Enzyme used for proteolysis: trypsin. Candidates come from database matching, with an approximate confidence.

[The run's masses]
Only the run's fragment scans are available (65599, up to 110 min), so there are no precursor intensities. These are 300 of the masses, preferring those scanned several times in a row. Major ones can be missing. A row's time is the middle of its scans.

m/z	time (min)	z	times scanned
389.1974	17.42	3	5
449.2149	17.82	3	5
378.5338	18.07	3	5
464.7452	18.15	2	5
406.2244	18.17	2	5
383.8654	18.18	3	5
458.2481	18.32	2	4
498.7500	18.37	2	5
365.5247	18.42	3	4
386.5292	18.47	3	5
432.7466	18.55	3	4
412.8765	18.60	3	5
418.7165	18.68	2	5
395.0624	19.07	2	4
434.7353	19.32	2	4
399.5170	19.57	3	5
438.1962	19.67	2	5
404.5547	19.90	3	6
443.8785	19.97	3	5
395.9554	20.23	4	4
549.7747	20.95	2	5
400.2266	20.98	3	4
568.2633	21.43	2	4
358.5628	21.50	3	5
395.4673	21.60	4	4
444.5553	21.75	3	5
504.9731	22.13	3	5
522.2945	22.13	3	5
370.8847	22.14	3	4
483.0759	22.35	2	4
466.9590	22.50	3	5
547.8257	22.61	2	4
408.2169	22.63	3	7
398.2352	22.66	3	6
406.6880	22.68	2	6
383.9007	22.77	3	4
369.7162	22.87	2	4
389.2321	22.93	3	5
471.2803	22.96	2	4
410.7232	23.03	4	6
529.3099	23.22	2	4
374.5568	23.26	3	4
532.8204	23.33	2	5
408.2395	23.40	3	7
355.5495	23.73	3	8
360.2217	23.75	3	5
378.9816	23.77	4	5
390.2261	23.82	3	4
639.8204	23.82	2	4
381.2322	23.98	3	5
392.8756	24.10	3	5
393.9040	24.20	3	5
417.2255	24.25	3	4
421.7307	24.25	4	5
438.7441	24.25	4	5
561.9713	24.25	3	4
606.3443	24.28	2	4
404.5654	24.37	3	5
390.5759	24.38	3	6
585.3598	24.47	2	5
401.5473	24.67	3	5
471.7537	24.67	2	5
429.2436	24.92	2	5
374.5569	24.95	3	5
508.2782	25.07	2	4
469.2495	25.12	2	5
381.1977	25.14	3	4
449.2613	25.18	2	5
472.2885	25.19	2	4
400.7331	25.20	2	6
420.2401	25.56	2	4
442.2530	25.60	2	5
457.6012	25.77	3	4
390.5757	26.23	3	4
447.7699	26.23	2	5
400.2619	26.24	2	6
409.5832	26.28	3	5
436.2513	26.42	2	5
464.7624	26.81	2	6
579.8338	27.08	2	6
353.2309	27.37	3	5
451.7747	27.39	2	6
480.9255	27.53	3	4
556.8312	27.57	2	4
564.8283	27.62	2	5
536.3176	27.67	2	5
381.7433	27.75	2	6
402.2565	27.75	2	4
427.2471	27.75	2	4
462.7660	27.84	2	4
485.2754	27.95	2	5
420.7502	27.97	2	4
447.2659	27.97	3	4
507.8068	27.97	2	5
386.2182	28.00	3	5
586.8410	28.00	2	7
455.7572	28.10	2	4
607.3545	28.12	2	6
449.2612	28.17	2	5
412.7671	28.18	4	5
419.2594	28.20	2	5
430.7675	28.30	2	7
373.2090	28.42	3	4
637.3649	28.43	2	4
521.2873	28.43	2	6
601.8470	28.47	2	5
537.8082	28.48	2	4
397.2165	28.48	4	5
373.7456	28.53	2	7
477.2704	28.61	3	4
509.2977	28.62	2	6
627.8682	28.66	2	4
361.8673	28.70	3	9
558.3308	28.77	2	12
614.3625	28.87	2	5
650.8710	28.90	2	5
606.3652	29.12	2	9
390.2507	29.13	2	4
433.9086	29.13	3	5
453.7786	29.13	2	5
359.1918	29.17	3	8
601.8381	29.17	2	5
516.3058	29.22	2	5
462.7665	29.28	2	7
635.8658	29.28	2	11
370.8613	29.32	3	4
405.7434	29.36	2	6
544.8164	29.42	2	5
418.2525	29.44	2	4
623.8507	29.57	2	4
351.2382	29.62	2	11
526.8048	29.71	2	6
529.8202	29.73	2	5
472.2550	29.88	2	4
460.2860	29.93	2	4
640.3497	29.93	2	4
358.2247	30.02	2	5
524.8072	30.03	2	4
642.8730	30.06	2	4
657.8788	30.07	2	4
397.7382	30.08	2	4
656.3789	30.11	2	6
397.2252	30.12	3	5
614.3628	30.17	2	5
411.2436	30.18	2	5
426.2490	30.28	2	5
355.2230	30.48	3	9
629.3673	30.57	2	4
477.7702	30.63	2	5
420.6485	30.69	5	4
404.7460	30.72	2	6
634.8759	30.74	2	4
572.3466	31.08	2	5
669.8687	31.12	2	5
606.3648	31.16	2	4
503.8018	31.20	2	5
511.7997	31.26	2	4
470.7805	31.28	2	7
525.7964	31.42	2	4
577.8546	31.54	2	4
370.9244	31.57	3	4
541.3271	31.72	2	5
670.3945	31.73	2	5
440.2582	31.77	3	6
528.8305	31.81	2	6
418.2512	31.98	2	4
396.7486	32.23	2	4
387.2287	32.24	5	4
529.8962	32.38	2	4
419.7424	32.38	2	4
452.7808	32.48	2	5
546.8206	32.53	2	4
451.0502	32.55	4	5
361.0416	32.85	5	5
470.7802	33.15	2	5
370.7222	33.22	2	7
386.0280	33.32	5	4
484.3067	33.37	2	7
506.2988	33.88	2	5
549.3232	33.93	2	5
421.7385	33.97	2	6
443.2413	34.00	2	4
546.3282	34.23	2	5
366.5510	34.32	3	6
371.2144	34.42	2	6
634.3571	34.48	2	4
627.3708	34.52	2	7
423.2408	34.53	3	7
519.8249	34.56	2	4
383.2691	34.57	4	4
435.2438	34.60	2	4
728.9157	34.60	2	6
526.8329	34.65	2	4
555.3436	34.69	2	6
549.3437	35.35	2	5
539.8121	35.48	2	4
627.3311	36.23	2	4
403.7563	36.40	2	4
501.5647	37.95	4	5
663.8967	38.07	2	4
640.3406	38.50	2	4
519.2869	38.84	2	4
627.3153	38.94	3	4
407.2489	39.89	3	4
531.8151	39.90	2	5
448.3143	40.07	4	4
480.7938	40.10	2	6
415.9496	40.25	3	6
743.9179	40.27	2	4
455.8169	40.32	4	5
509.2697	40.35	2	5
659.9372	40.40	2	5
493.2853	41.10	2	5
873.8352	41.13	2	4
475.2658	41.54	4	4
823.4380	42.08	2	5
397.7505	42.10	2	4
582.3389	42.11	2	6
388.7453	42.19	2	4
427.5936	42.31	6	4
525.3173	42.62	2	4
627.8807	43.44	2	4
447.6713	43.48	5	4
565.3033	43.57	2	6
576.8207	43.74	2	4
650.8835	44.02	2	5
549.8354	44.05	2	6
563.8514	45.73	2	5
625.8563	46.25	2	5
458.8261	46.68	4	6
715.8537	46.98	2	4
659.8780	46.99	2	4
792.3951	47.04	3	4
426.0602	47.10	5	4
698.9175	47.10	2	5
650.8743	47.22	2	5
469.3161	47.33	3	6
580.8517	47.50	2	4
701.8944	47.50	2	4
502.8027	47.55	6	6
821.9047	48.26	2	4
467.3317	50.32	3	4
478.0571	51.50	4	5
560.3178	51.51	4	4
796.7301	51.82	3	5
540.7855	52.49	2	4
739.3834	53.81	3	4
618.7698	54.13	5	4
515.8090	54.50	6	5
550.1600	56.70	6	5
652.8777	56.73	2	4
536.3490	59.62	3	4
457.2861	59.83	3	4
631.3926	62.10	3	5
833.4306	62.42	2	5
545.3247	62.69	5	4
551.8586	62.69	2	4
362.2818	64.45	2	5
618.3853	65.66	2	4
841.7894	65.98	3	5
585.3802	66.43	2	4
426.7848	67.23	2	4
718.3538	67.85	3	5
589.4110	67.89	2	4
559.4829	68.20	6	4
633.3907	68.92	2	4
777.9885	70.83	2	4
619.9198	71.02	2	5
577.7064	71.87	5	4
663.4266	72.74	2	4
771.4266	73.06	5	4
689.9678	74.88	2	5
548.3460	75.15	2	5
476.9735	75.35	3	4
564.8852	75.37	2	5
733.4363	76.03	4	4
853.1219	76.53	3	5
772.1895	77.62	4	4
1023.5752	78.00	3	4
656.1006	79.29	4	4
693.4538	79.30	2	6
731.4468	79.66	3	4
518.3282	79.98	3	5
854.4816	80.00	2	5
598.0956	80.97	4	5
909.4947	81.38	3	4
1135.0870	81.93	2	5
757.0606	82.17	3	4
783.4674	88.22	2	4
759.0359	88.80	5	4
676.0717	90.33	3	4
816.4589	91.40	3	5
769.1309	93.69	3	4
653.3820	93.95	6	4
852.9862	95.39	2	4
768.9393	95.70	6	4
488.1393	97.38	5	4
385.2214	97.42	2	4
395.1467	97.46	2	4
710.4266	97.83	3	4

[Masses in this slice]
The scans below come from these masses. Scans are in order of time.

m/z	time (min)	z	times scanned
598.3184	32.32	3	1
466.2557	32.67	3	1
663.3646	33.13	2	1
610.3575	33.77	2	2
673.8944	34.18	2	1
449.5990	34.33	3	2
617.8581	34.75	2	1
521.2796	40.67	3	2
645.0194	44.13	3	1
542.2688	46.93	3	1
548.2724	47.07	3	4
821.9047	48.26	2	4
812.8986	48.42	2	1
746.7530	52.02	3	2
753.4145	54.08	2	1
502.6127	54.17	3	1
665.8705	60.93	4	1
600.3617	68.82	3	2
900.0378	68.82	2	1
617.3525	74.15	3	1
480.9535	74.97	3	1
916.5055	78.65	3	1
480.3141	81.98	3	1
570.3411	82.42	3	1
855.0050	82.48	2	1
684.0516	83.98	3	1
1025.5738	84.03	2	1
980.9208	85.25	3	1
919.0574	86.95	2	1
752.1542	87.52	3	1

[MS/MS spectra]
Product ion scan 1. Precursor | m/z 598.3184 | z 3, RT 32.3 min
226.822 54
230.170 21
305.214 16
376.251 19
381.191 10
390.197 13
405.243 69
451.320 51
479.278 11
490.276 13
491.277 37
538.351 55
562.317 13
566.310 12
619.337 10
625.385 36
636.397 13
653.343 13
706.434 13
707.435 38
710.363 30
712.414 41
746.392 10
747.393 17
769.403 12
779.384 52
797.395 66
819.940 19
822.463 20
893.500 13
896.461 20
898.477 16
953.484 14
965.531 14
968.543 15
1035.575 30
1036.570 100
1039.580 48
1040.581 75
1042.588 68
Peptide: none found

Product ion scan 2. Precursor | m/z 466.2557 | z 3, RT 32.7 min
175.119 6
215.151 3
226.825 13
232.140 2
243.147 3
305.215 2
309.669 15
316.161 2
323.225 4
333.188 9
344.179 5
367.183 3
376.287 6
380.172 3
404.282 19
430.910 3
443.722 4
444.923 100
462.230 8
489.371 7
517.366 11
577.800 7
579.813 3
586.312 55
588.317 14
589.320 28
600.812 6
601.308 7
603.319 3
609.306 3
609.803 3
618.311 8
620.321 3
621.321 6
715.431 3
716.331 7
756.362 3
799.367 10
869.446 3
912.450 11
Peptide: (tmtpro)-VIM(ox)DRETGR [secure]
Labelled peaks:
y1	175.119
y2	232.140
intact tag	305.215
y5++	309.669
y3-NH3	316.161
y3	333.188
y6++	367.183
a1	376.287
b1	404.282
prec-CH4SO+++	444.923
y4	462.230
a2	489.371
b2	517.366
y5-NH3	601.308
b4-CH4SO	715.431
y6-NH3	716.331

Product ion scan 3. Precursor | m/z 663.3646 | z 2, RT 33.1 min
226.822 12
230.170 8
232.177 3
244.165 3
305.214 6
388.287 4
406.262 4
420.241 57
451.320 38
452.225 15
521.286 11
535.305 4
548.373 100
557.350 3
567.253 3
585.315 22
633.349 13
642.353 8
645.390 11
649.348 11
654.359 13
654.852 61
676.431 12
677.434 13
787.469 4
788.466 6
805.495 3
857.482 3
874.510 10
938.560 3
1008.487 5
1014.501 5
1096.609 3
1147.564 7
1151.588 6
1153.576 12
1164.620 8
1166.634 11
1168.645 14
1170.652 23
Peptide: (tmtpro)-ANLRDNYR [probable]
Labelled peaks:
intact tag	305.214
y3	452.225
y4	567.253
prec-H2O++	654.359
prec-NH3++	654.852
b5-NH3	857.482
b5	874.510

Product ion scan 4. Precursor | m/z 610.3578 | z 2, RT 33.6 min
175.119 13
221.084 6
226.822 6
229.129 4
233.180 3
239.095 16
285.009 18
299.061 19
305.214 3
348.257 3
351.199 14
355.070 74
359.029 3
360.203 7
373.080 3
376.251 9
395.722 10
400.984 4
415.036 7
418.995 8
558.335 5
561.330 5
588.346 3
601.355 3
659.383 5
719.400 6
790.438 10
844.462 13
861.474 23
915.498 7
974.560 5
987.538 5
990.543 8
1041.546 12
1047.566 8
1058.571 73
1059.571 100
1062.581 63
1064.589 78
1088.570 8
Peptide: (tmtpro)-AGQTGAAIAR [secure]
Labelled peaks:
y1	175.119
y2-NH3	229.129
intact tag	305.214
a1	348.257
b1	376.251
y6	558.335
b3	561.330
prec-H2O++	601.355
y7	659.383
b5	719.400
b6	790.438
y9	844.462
b7	861.474
b8	974.560

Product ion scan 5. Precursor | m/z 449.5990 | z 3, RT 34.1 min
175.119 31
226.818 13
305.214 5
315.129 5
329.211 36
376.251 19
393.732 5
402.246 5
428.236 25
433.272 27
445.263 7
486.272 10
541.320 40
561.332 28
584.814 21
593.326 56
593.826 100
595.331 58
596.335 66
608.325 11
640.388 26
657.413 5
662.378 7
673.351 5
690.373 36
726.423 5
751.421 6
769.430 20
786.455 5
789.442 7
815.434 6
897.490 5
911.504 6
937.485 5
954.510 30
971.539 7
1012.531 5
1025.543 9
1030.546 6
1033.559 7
Peptide: (tmtpro)-AGQEVLNRR [secure]
Labelled peaks:
y1	175.119
intact tag	305.214
GQE internal	315.129
y5++	329.211
b1	376.251
y6++	393.732
y3-NH3	428.236
b2	433.272
y3	445.263
y8++	486.272
y4-NH3	541.320
b3	561.332
y5-NH3	640.388
y5	657.413
a4	662.378
b4-NH3	673.351
b4	690.373
y6-NH3	769.430
y6	786.455
b5	789.442
y7-NH3	897.490
y8-NH3	954.510
y8	971.539

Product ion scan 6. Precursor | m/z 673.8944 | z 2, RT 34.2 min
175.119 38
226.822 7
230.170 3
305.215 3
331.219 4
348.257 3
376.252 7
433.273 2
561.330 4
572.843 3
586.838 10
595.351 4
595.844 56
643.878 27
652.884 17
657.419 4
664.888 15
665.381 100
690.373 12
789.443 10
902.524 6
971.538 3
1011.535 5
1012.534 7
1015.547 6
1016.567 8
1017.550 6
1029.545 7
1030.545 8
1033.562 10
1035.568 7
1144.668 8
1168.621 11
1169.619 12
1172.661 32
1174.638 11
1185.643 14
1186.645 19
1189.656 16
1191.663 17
The same neutral mass as scan 5, at another charge and at about the same time. Recurring here: that scan's b1, b2, b3, b4, b5, y1, y5 and y8.
Peptide: (tmtpro)-AGQEVLNRR [secure]
Labelled peaks:
y1	175.119
intact tag	305.215
y2	331.219
a1	348.257
b1	376.252
b2	433.273
b3	561.330
b8++	586.838
y5	657.419
prec-H2O++	664.888
prec-NH3++	665.381
b4	690.373
b5	789.443
b6	902.524
y8	971.538
b7	1016.567
a8	1144.668
b8	1172.661

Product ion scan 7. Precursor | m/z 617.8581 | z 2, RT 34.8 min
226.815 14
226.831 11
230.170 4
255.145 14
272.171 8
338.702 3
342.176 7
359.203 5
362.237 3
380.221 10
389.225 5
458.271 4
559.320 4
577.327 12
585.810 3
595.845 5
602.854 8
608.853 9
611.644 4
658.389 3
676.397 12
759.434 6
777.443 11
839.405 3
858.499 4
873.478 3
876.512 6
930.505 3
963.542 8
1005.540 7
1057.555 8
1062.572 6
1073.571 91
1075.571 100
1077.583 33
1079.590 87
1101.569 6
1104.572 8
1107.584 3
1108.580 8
Peptide: (tmtpro)-GSQVTVSPR [secure]
Labelled peaks:
y2-NH3	255.145
y2	272.171
y3-NH3	342.176
y3	359.203
b1	362.237
y4	458.271
y5	559.320
b3	577.327
prec-H2O++	608.853
y6	658.389
b4	676.397
b5-H2O	759.434
b5	777.443
b6-H2O	858.499
y8	873.478
b6	876.512
b7	963.542

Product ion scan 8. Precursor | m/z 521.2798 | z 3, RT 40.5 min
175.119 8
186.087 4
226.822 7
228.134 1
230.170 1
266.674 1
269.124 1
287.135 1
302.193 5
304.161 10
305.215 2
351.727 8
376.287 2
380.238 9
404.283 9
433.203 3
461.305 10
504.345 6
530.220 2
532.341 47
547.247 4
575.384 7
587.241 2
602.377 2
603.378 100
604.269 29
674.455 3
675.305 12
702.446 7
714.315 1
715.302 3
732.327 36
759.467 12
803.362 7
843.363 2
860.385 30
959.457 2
Peptide: (tmtpro)-VGAAVGAGAGNEER [secure]
Labelled peaks:
y1	175.119
GAG internal	186.087
AVG internal	228.134
y2-NH3	287.135
y2	304.161
intact tag	305.215
a1	376.287
b1	404.283
y3	433.203
b2	461.305
a3	504.345
y4-NH3	530.220
b3	532.341
y4	547.247
a4	575.384
y5-NH3	587.241
b4	603.378
y5	604.269
a5	674.455
y6	675.305
b5	702.446
y7-H2O	714.315
y7-NH3	715.302
y7	732.327
b6	759.467
y8	803.362
y9-NH3	843.363
y9	860.385
y10	959.457

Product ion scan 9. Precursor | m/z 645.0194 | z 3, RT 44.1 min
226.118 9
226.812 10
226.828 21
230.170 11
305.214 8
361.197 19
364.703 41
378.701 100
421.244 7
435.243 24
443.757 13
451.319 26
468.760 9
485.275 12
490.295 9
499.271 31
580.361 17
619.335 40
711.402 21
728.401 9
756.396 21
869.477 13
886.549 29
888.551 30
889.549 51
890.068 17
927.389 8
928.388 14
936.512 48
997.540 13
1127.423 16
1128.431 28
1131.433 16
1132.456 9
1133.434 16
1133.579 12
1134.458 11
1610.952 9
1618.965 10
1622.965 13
Peptide: (tmtpro)-GQEHLQPQMEK(tmtpro) [secure]
Labelled peaks:
QP internal	226.118
intact tag	305.214
b4++	378.701
b5++	435.243
y1	451.319
y5++	468.760
b2	490.295
b6++	499.271
y2	580.361
b3	619.335
y3	711.402
a4	728.401
b4	756.396
b5	869.477
y5	936.512
b6	997.540

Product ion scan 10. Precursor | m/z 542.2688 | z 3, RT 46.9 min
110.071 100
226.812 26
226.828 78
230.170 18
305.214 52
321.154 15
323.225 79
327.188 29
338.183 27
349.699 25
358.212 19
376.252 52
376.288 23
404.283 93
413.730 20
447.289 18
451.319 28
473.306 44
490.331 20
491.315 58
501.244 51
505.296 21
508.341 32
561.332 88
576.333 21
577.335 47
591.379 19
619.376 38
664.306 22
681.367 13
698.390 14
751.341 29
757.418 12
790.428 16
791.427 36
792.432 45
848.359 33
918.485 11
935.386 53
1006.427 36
Peptide: (tmtpro)-VSQASD(-h2o)SYYYR [favoured] or (tmtpro)-VSQAS(-h2o)DSYYYR [outside chance]
Labelled peaks for the leading candidate:
intact tag	305.214
y2-NH3	321.154
y2	338.183
a1	376.288
b1	404.283
b2-H2O	473.306
b2	491.315
y3	501.244
a3	591.379
b3	619.376
y4	664.306
y5	751.341
y6	848.359
y7	935.386
y8	1006.427

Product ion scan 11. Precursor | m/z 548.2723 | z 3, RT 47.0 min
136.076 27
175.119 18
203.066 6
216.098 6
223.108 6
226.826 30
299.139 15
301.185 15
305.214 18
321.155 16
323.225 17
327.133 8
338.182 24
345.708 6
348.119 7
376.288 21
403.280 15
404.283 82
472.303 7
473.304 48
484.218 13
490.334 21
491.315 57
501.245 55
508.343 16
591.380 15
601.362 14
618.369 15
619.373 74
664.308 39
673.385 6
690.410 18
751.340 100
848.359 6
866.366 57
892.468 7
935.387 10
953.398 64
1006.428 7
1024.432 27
Peptide: (tmtpro)-VSQASDSYYYR [secure]
Labelled peaks:
Imm-Y	136.076
y1	175.119
SD internal	203.066
SQ internal	216.098
YY-CO internal	299.139
intact tag	305.214
y2-NH3	321.155
YY internal	327.133
y2	338.182
a1	376.288
b1	404.283
b2-H2O	473.304
y3-NH3	484.218
b2	491.315
y3	501.245
a3	591.380
b3-H2O	601.362
b3	619.373
y4	664.308
b4-NH3	673.385
b4	690.410
y5	751.340
y6-H2O	848.359
y6	866.366
b6	892.468
y7-H2O	935.387
y7	953.398
y8-H2O	1006.428
y8	1024.432

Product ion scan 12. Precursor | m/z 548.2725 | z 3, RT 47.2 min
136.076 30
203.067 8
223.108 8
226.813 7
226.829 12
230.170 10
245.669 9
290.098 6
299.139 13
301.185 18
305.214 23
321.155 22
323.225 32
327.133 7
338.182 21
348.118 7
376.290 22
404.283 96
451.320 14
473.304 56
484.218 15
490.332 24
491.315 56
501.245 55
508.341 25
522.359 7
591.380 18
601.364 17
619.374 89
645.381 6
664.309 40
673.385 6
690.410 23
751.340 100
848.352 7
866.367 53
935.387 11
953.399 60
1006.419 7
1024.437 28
Same precursor as scan 11 and at about the same time. The peaks in common include that scan's b4, y2, y3, y4, y5, y6, y7 and y8.
Peptide: (tmtpro)-VSQASDSYYYR [secure]
Labelled peaks:
Imm-Y	136.076
SD internal	203.067
SDS internal	290.098
YY-CO internal	299.139
intact tag	305.214
y2-NH3	321.155
YY internal	327.133
y2	338.182
a1	376.290
b1	404.283
b2-H2O	473.304
y3-NH3	484.218
b2	491.315
y3	501.245
a3	591.380
b3-H2O	601.364
b3	619.374
y4	664.309
b4-NH3	673.385
b4	690.410
y5	751.340
y6-H2O	848.352
y6	866.367
y7-H2O	935.387
y7	953.399
y8-H2O	1006.419
y8	1024.437

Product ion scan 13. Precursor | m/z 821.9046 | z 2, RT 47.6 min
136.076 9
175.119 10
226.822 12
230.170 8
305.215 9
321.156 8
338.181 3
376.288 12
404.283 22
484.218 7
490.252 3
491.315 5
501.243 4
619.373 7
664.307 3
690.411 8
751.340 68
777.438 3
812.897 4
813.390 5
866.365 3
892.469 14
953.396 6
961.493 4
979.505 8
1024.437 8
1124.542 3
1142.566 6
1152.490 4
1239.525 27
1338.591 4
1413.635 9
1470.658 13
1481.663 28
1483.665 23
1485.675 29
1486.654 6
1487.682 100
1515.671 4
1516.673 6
The same neutral mass as scan 11, at another charge. Shared peaks include scan 11's y1, y2, y3, y4, y5, y6, y7 and y8.
Peptide: (tmtpro)-VSQASDSYYYR [secure]
Labelled peaks:
Imm-Y	136.076
y1	175.119
intact tag	305.215
y2-NH3	321.156
y2	338.181
a1	376.288
b1	404.283
y3-NH3	484.218
b2	491.315
y3	501.243
b3	619.373
y4	664.307
b4	690.411
y5	751.340
b5	777.438
prec-H2O++	812.897
prec-NH3++	813.390
y6	866.365
b6	892.469
y7	953.396
b7-H2O	961.493
b7	979.505
y8	1024.437
b8	1142.566
y9	1152.490
y10	1239.525

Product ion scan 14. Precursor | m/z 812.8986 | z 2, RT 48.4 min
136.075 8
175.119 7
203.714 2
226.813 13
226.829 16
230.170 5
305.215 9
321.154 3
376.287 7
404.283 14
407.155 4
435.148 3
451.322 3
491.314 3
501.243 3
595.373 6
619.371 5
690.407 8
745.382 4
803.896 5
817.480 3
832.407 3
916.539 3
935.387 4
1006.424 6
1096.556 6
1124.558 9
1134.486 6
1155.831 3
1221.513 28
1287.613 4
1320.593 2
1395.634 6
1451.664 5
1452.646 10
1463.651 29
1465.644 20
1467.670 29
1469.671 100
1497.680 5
Peptide: (tmtpro)-VSQASD(-h2o)SYYYR [outside chance] or (tmtpro)-VSQAS(-h2o)DSYYYR [outside chance] or (tmtpro)-VSQASDS(-h2o)YYYR [outside chance]
Labelled peaks for the leading candidate:
Imm-Y	136.075
y1	175.119
intact tag	305.215
y2-NH3	321.154
a1	376.287
b1	404.283
SD(-h2o)SY internal	435.148
b2	491.314
y3	501.243
b3	619.371
b4	690.407
prec-H2O++	803.896
y7	935.387
y8	1006.424
a8	1096.556
b8	1124.558
y9	1134.486
y10	1221.513
b9	1287.613

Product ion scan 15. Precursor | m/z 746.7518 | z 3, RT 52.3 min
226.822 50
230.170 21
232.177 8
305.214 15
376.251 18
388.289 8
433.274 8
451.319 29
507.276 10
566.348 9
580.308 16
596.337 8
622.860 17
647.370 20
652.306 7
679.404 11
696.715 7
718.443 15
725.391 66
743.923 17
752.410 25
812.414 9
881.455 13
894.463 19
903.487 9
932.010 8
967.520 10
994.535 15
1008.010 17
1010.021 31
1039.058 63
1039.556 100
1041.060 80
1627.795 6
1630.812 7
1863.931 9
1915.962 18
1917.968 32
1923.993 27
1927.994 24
Peptide: (tmtpro)-AGYSEK(tmtpro)LEGEDK(tmtpro) [secure]
Labelled peaks:
intact tag	305.214
b1	376.251
b2	433.274
y1	451.319
y2	566.348
b3	596.337
b6++	622.860
b7++	679.404
b8++	743.923
y4	752.410
b5	812.414
y5	881.455
b11++	894.463
y10++	903.487
y11++	932.010
y6	994.535

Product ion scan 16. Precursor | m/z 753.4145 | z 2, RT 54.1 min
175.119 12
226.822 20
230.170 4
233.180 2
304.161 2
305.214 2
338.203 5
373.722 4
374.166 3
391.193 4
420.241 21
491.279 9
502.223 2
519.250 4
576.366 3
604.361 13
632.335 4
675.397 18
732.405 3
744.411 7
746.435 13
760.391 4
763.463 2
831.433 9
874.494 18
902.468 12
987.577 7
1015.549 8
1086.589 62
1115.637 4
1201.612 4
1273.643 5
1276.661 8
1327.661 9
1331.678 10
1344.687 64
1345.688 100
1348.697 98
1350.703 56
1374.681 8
Peptide: (tmtpro)-DALAAQLQSER [secure]
Labelled peaks:
y1	175.119
y2	304.161
intact tag	305.214
y3-NH3	374.166
y3	391.193
b1	420.241
b2	491.279
y4-NH3	502.223
y4	519.250
a3	576.366
b3	604.361
y5	632.335
b4	675.397
prec-H2O++	744.411
b5	746.435
y6	760.391
y7	831.433
b6	874.494
y8	902.468
b7	987.577
y9	1015.549
y10	1086.589
b8	1115.637

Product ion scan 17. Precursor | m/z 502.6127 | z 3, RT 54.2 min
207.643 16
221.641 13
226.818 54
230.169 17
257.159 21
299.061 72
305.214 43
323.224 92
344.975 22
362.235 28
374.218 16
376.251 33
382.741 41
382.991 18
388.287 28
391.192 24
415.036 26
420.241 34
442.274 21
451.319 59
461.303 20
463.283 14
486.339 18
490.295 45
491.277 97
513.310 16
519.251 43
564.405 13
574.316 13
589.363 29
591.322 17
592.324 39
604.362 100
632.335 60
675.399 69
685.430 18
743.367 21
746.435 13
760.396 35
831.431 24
The same neutral mass as scan 16, at another charge and at about the same time. The peaks in common include that scan's b3, b4, b5, y3, y4, y5, y6 and y7.
Peptide: (tmtpro)-DALAAQLQSER [secure]
Labelled peaks:
intact tag	305.214
y3	391.192
b1	420.241
a2	463.283
b2	491.277
y4	519.251
b3	604.362
y5	632.335
b4	675.399
y6-NH3	743.367
b5	746.435
y6	760.396
y7	831.431

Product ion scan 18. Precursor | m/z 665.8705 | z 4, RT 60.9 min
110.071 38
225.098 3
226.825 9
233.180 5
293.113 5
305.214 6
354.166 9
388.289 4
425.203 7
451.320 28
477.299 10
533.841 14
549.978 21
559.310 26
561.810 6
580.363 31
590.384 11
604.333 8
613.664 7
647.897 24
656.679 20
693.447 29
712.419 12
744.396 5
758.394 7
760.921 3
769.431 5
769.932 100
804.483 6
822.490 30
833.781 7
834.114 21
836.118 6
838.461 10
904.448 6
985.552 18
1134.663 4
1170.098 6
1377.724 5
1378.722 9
Peptide: (tmtpro)-SK(tmtpro)EILDEDHYELEK(tmtpro) [secure]
Labelled peaks:
Imm-H	110.071
YE internal	293.113
intact tag	305.214
y1	451.320
b3++	477.299
b4++	533.841
b9+++	559.310
y6++	561.810
y2	580.363
b5++	590.384
b10+++	613.664
b6++	647.897
b11+++	656.679
y3	693.447
b7++	712.419
b8-H2O++	760.921
b8++	769.932
y4-H2O	804.483
y4	822.490
b9++	838.461
y5	985.552

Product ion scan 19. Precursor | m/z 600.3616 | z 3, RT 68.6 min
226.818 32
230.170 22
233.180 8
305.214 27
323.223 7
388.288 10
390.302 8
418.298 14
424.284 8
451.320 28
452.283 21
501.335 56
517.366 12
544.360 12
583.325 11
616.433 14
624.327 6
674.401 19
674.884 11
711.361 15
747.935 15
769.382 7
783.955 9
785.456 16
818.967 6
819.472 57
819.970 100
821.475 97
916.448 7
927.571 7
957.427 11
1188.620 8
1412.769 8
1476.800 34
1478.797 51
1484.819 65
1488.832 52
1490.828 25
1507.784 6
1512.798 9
Peptide: (tmtpro)-FMEGFK(tmtpro)K(tmtpro) [probable]
Labelled peaks:
intact tag	305.214
a1	424.284
y1	451.320
b1	452.283
y4++	544.360
b2	583.325
y6++	674.401
b6++	674.884
b4	769.382
b5	916.448

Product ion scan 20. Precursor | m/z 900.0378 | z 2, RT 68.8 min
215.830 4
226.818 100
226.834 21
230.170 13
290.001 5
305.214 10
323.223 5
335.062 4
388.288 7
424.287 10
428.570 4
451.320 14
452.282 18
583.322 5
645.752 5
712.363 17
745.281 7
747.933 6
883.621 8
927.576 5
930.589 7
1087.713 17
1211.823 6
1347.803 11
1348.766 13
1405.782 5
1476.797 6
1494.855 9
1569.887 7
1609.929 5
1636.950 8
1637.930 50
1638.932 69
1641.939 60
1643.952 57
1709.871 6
Same neutral mass as scan 19, in a different charge state and at about the same time. Shared peaks include that scan's b1, b2 and y1.
Peptide: (tmtpro)-FMEGFK(tmtpro)K(tmtpro) [secure]
Labelled peaks:
intact tag	305.214
a1	424.287
y1	451.320
b1	452.282
b2	583.322
b3	712.363
y2	883.621
y4	1087.713
y6	1347.803
b6	1348.766

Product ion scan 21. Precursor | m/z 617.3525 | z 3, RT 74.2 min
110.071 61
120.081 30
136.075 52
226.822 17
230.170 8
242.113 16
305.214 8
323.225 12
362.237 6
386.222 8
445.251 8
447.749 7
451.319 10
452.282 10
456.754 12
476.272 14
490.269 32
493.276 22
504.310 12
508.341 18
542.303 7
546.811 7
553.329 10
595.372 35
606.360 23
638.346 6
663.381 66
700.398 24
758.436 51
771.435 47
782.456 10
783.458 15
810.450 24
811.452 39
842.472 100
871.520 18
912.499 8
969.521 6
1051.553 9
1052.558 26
Peptide: (tmtpro)-FTFAAHLYSGK(tmtpro) [secure]
Labelled peaks:
Imm-H	110.071
Imm-F	120.081
Imm-Y	136.075
intact tag	305.214
y1	451.319
b1	452.282
b6++	490.269
y2	508.341
b7++	546.811
b2	553.329
y3	595.372
b3	700.398
y4	758.436
b4	771.435
b5	842.472
y5	871.520

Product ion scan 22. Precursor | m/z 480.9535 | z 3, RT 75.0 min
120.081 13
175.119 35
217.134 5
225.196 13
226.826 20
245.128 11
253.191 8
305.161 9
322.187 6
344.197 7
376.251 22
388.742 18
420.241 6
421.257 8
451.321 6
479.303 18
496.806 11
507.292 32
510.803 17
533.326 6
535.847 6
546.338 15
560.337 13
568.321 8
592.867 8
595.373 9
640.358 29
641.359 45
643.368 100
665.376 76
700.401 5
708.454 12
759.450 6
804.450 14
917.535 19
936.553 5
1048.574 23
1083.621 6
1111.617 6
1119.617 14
Peptide: (tmtpro)-AMLRPFVFR [secure]
Labelled peaks:
Imm-F	120.081
y1	175.119
PF-CO internal	217.134
PF internal	245.128
y2-NH3	305.161
y2	322.187
PFV internal	344.197
b1	376.251
b4++	388.742
y3	421.257
b2	507.292
b6++	510.803
b7++	560.337
y4	568.321
y5	665.376
b4-NH3	759.450
y6-NH3	804.450
y7-NH3	917.535
y8-NH3	1048.574

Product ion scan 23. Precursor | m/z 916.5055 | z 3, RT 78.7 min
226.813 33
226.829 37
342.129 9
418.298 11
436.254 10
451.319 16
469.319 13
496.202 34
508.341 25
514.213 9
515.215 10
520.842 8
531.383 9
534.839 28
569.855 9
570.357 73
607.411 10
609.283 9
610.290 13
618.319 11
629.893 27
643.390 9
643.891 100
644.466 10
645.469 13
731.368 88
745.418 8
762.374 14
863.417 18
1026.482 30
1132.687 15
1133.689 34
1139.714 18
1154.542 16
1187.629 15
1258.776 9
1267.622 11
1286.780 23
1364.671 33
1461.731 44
Peptide: (tmtpro)-K(tmtpro)SLMAFPPLQYTGSPSTASR [secure]
Labelled peaks:
PPLQ internal	436.254
b3++	469.319
b4++	534.839
b5++	570.357
y6	618.319
b6++	643.891
y14++	731.368
y8	762.374
y9	863.417
y10	1026.482
b5	1139.714
y11	1154.542
a6	1258.776
y12	1267.622
b6	1286.780
y13	1364.671
y14	1461.731

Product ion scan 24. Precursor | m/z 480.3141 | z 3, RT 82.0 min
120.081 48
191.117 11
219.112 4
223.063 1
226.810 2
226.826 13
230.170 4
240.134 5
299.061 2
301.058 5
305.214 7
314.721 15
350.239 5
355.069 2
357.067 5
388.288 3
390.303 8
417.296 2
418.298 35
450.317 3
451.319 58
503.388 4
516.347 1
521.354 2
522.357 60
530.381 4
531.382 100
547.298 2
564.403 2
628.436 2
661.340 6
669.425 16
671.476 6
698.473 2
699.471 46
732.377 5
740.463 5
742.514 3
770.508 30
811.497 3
Peptide: no confident match

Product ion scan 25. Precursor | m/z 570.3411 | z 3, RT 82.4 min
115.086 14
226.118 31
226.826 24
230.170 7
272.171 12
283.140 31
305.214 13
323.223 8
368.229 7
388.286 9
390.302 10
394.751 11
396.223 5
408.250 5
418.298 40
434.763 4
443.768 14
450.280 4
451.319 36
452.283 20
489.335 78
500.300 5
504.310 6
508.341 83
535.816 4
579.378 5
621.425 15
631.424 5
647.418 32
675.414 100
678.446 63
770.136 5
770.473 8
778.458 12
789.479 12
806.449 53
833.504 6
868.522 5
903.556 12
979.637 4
Peptide: (tmtpro)-IAWMPQGLGK(tmtpro) [secure]
Labelled peaks:
PQ internal	226.118
PQG internal	283.140
intact tag	305.214
a1	390.302
PQGL internal	396.223
b1	418.298
y6-NH3++	443.768
y1	451.319
y6++	452.283
b2	489.335
y2	508.341
y3	621.425
a3	647.418
b3	675.414
y4	678.446
a4	778.458
y5-NH3	789.479
b4	806.449
y6	903.556

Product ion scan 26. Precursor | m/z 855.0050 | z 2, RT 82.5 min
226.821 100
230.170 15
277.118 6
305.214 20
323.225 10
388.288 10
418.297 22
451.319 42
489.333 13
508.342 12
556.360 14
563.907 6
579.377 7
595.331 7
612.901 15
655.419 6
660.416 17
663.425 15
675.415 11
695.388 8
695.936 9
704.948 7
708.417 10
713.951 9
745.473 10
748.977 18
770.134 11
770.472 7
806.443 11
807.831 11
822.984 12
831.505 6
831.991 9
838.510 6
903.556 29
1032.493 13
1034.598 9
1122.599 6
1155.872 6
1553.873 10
Same neutral mass as scan 25, at another charge and at about the same time. Shared peaks include that scan's b1, b2, b3, b4, y1, y2 and y6.
Peptide: (tmtpro)-IAWMPQGLGK(tmtpro) [probable]
Labelled peaks:
intact tag	305.214
b1	418.297
y1	451.319
b2	489.333
y2	508.342
b3	675.415
b4	806.443
y6	903.556
y7	1034.598

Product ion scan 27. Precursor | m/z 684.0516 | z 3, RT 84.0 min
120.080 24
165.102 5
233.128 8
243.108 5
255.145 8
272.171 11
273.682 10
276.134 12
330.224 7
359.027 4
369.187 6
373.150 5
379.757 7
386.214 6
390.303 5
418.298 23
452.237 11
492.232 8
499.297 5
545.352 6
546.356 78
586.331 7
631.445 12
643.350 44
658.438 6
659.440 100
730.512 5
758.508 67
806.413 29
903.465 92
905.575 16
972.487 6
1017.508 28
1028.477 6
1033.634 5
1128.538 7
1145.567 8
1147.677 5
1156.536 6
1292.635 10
Peptide: (tmtpro)-IQIVFQNPYGSLNPR [secure]
Labelled peaks:
Imm-F	120.080
QN internal	243.108
y2-NH3	255.145
y2	272.171
FQ internal	276.134
y3-NH3	369.187
y3	386.214
a1	390.303
b1	418.298
y8++	452.237
y4	499.297
b2	546.356
y5	586.331
a3	631.445
y6	643.350
b3	659.440
a4	730.512
b4	758.508
y7	806.413
y8	903.465
b5	905.575
y9	1017.508
b6	1033.634
y10-NH3	1128.538
y10	1145.567
b7	1147.677
y11	1292.635

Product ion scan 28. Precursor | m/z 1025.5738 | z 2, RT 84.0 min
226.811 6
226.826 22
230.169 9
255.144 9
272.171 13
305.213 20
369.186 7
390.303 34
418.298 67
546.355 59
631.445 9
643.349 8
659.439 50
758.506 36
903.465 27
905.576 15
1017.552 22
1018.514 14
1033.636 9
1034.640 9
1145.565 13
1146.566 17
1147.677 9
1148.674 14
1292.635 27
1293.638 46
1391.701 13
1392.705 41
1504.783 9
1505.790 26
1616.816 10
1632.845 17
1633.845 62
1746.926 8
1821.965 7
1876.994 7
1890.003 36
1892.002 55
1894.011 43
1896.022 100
The same neutral mass as scan 27, in a different charge state and at about the same time. Shared peaks include that scan's b5, b6, b7, y2, y6, y8, y10 and y11.
Peptide: (tmtpro)-IQIVFQNPYGSLNPR [secure]
Labelled peaks:
y2-NH3	255.144
y2	272.171
intact tag	305.213
y3-NH3	369.186
a1	390.303
b1	418.298
b2	546.355
a3	631.445
y6	643.349
b3	659.439
b4	758.506
y8	903.465
b5	905.576
b6	1033.636
b6 M+1	1034.640
y10	1145.565
y10 M+1	1146.566
b7	1147.677
y11	1292.635
y12	1391.701
y13	1504.783
y14	1632.845

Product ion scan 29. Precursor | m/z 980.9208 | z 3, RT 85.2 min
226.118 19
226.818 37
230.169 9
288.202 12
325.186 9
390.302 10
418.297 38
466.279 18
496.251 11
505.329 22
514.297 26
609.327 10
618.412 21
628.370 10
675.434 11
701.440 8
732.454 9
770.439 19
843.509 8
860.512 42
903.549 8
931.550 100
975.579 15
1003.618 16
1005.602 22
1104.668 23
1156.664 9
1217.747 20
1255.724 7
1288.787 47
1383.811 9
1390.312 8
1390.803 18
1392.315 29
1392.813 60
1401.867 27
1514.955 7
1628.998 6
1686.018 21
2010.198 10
Peptide: (tmtpro)-ISIGGQAPQVGNLIALTGK(tmtpro)PELR [secure]
Labelled peaks:
PQ internal	226.118
y2	288.202
PQV internal	325.186
a1	390.302
b1	418.297
PQVGN internal	496.251
b2	505.329
y4	514.297
b3	618.412
b4	675.434
y10++	701.440
b5	732.454
y13++	843.509
b6	860.512
a7	903.549
b7	931.550
y6	1003.618
y16++	1005.602
y7	1104.668
b9	1156.664
y8	1217.747
b10	1255.724
y9	1288.787
b22++	1383.811
y10	1401.867
y11	1514.955
y12	1628.998
y13	1686.018
y16	2010.198

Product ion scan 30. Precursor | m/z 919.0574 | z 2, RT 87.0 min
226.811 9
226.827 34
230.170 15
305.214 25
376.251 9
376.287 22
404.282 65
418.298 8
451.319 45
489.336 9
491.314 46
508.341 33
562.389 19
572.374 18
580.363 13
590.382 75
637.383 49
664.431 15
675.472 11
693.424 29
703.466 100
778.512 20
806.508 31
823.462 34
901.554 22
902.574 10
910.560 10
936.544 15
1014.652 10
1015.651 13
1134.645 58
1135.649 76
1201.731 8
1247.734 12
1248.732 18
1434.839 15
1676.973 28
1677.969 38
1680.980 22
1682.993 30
Peptide: (tmtpro)-VSVLPTLWGEK(tmtpro) [secure]
Labelled peaks:
intact tag	305.214
a1	376.287
b1	404.282
y1	451.319
b2	491.314
a3	562.389
b3-H2O	572.374
y2	580.363
b3	590.382
y3	637.383
a4	675.472
b4	703.466
y4	823.462
y5	936.544
b7	1014.652
y7	1134.645
y7 M+1	1135.649
y8	1247.734
y8 M+1	1248.732

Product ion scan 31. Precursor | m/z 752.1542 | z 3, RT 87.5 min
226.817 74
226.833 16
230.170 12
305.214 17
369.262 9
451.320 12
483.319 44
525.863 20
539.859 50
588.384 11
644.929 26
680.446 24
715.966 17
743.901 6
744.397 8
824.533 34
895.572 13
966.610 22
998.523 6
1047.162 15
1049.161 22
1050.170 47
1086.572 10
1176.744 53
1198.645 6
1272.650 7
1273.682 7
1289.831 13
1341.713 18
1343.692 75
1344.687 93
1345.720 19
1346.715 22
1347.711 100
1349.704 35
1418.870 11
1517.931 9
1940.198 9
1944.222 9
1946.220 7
Peptide: (tmtpro)-K(tmtpro)VELPLAAPVILAGVR [secure]
Labelled peaks:
intact tag	305.214
b1++	369.262
b3++	483.319
b4++	539.859
b5++	588.384
b6++	644.929
b7++	680.446
b8++	715.966
y8	824.533
y9	895.572
y10	966.610
y12	1176.744
y13	1289.831
y14	1418.870
y15	1517.931

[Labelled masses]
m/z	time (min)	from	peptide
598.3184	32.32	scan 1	unlabelled
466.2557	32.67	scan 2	(tmtpro)-VIM(ox)DRETGR
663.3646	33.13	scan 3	(tmtpro)-ANLRDNYR
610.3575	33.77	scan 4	(tmtpro)-AGQTGAAIAR
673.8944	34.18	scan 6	(tmtpro)-AGQEVLNRR
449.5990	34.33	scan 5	(tmtpro)-AGQEVLNRR
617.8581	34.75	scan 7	(tmtpro)-GSQVTVSPR
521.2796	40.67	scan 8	(tmtpro)-VGAAVGAGAGNEER
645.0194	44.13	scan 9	(tmtpro)-GQEHLQPQMEK(tmtpro)
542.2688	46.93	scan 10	(tmtpro)-VSQASD(-h2o)SYYYR (site uncertain)
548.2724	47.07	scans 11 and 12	(tmtpro)-VSQASDSYYYR
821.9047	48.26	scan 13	(tmtpro)-VSQASDSYYYR
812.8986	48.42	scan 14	(tmtpro)-VSQASD(-h2o)SYYYR (site uncertain)
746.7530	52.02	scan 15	(tmtpro)-AGYSEK(tmtpro)LEGEDK(tmtpro)
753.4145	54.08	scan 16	(tmtpro)-DALAAQLQSER
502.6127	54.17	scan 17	(tmtpro)-DALAAQLQSER
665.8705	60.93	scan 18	(tmtpro)-SK(tmtpro)EILDEDHYELEK(tmtpro)
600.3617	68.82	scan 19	(tmtpro)-FMEGFK(tmtpro)K(tmtpro)
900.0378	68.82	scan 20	(tmtpro)-FMEGFK(tmtpro)K(tmtpro)
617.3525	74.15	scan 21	(tmtpro)-FTFAAHLYSGK(tmtpro)
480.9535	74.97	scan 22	(tmtpro)-AMLRPFVFR
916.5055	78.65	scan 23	(tmtpro)-K(tmtpro)SLMAFPPLQYTGSPSTASR
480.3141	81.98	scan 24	unlabelled
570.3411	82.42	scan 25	(tmtpro)-IAWMPQGLGK(tmtpro)
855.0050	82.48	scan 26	(tmtpro)-IAWMPQGLGK(tmtpro)
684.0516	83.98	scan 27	(tmtpro)-IQIVFQNPYGSLNPR
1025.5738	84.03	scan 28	(tmtpro)-IQIVFQNPYGSLNPR
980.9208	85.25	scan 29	(tmtpro)-ISIGGQAPQVGNLIALTGK(tmtpro)PELR
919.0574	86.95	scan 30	(tmtpro)-VSVLPTLWGEK(tmtpro)
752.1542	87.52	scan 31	(tmtpro)-K(tmtpro)VELPLAAPVILAGVR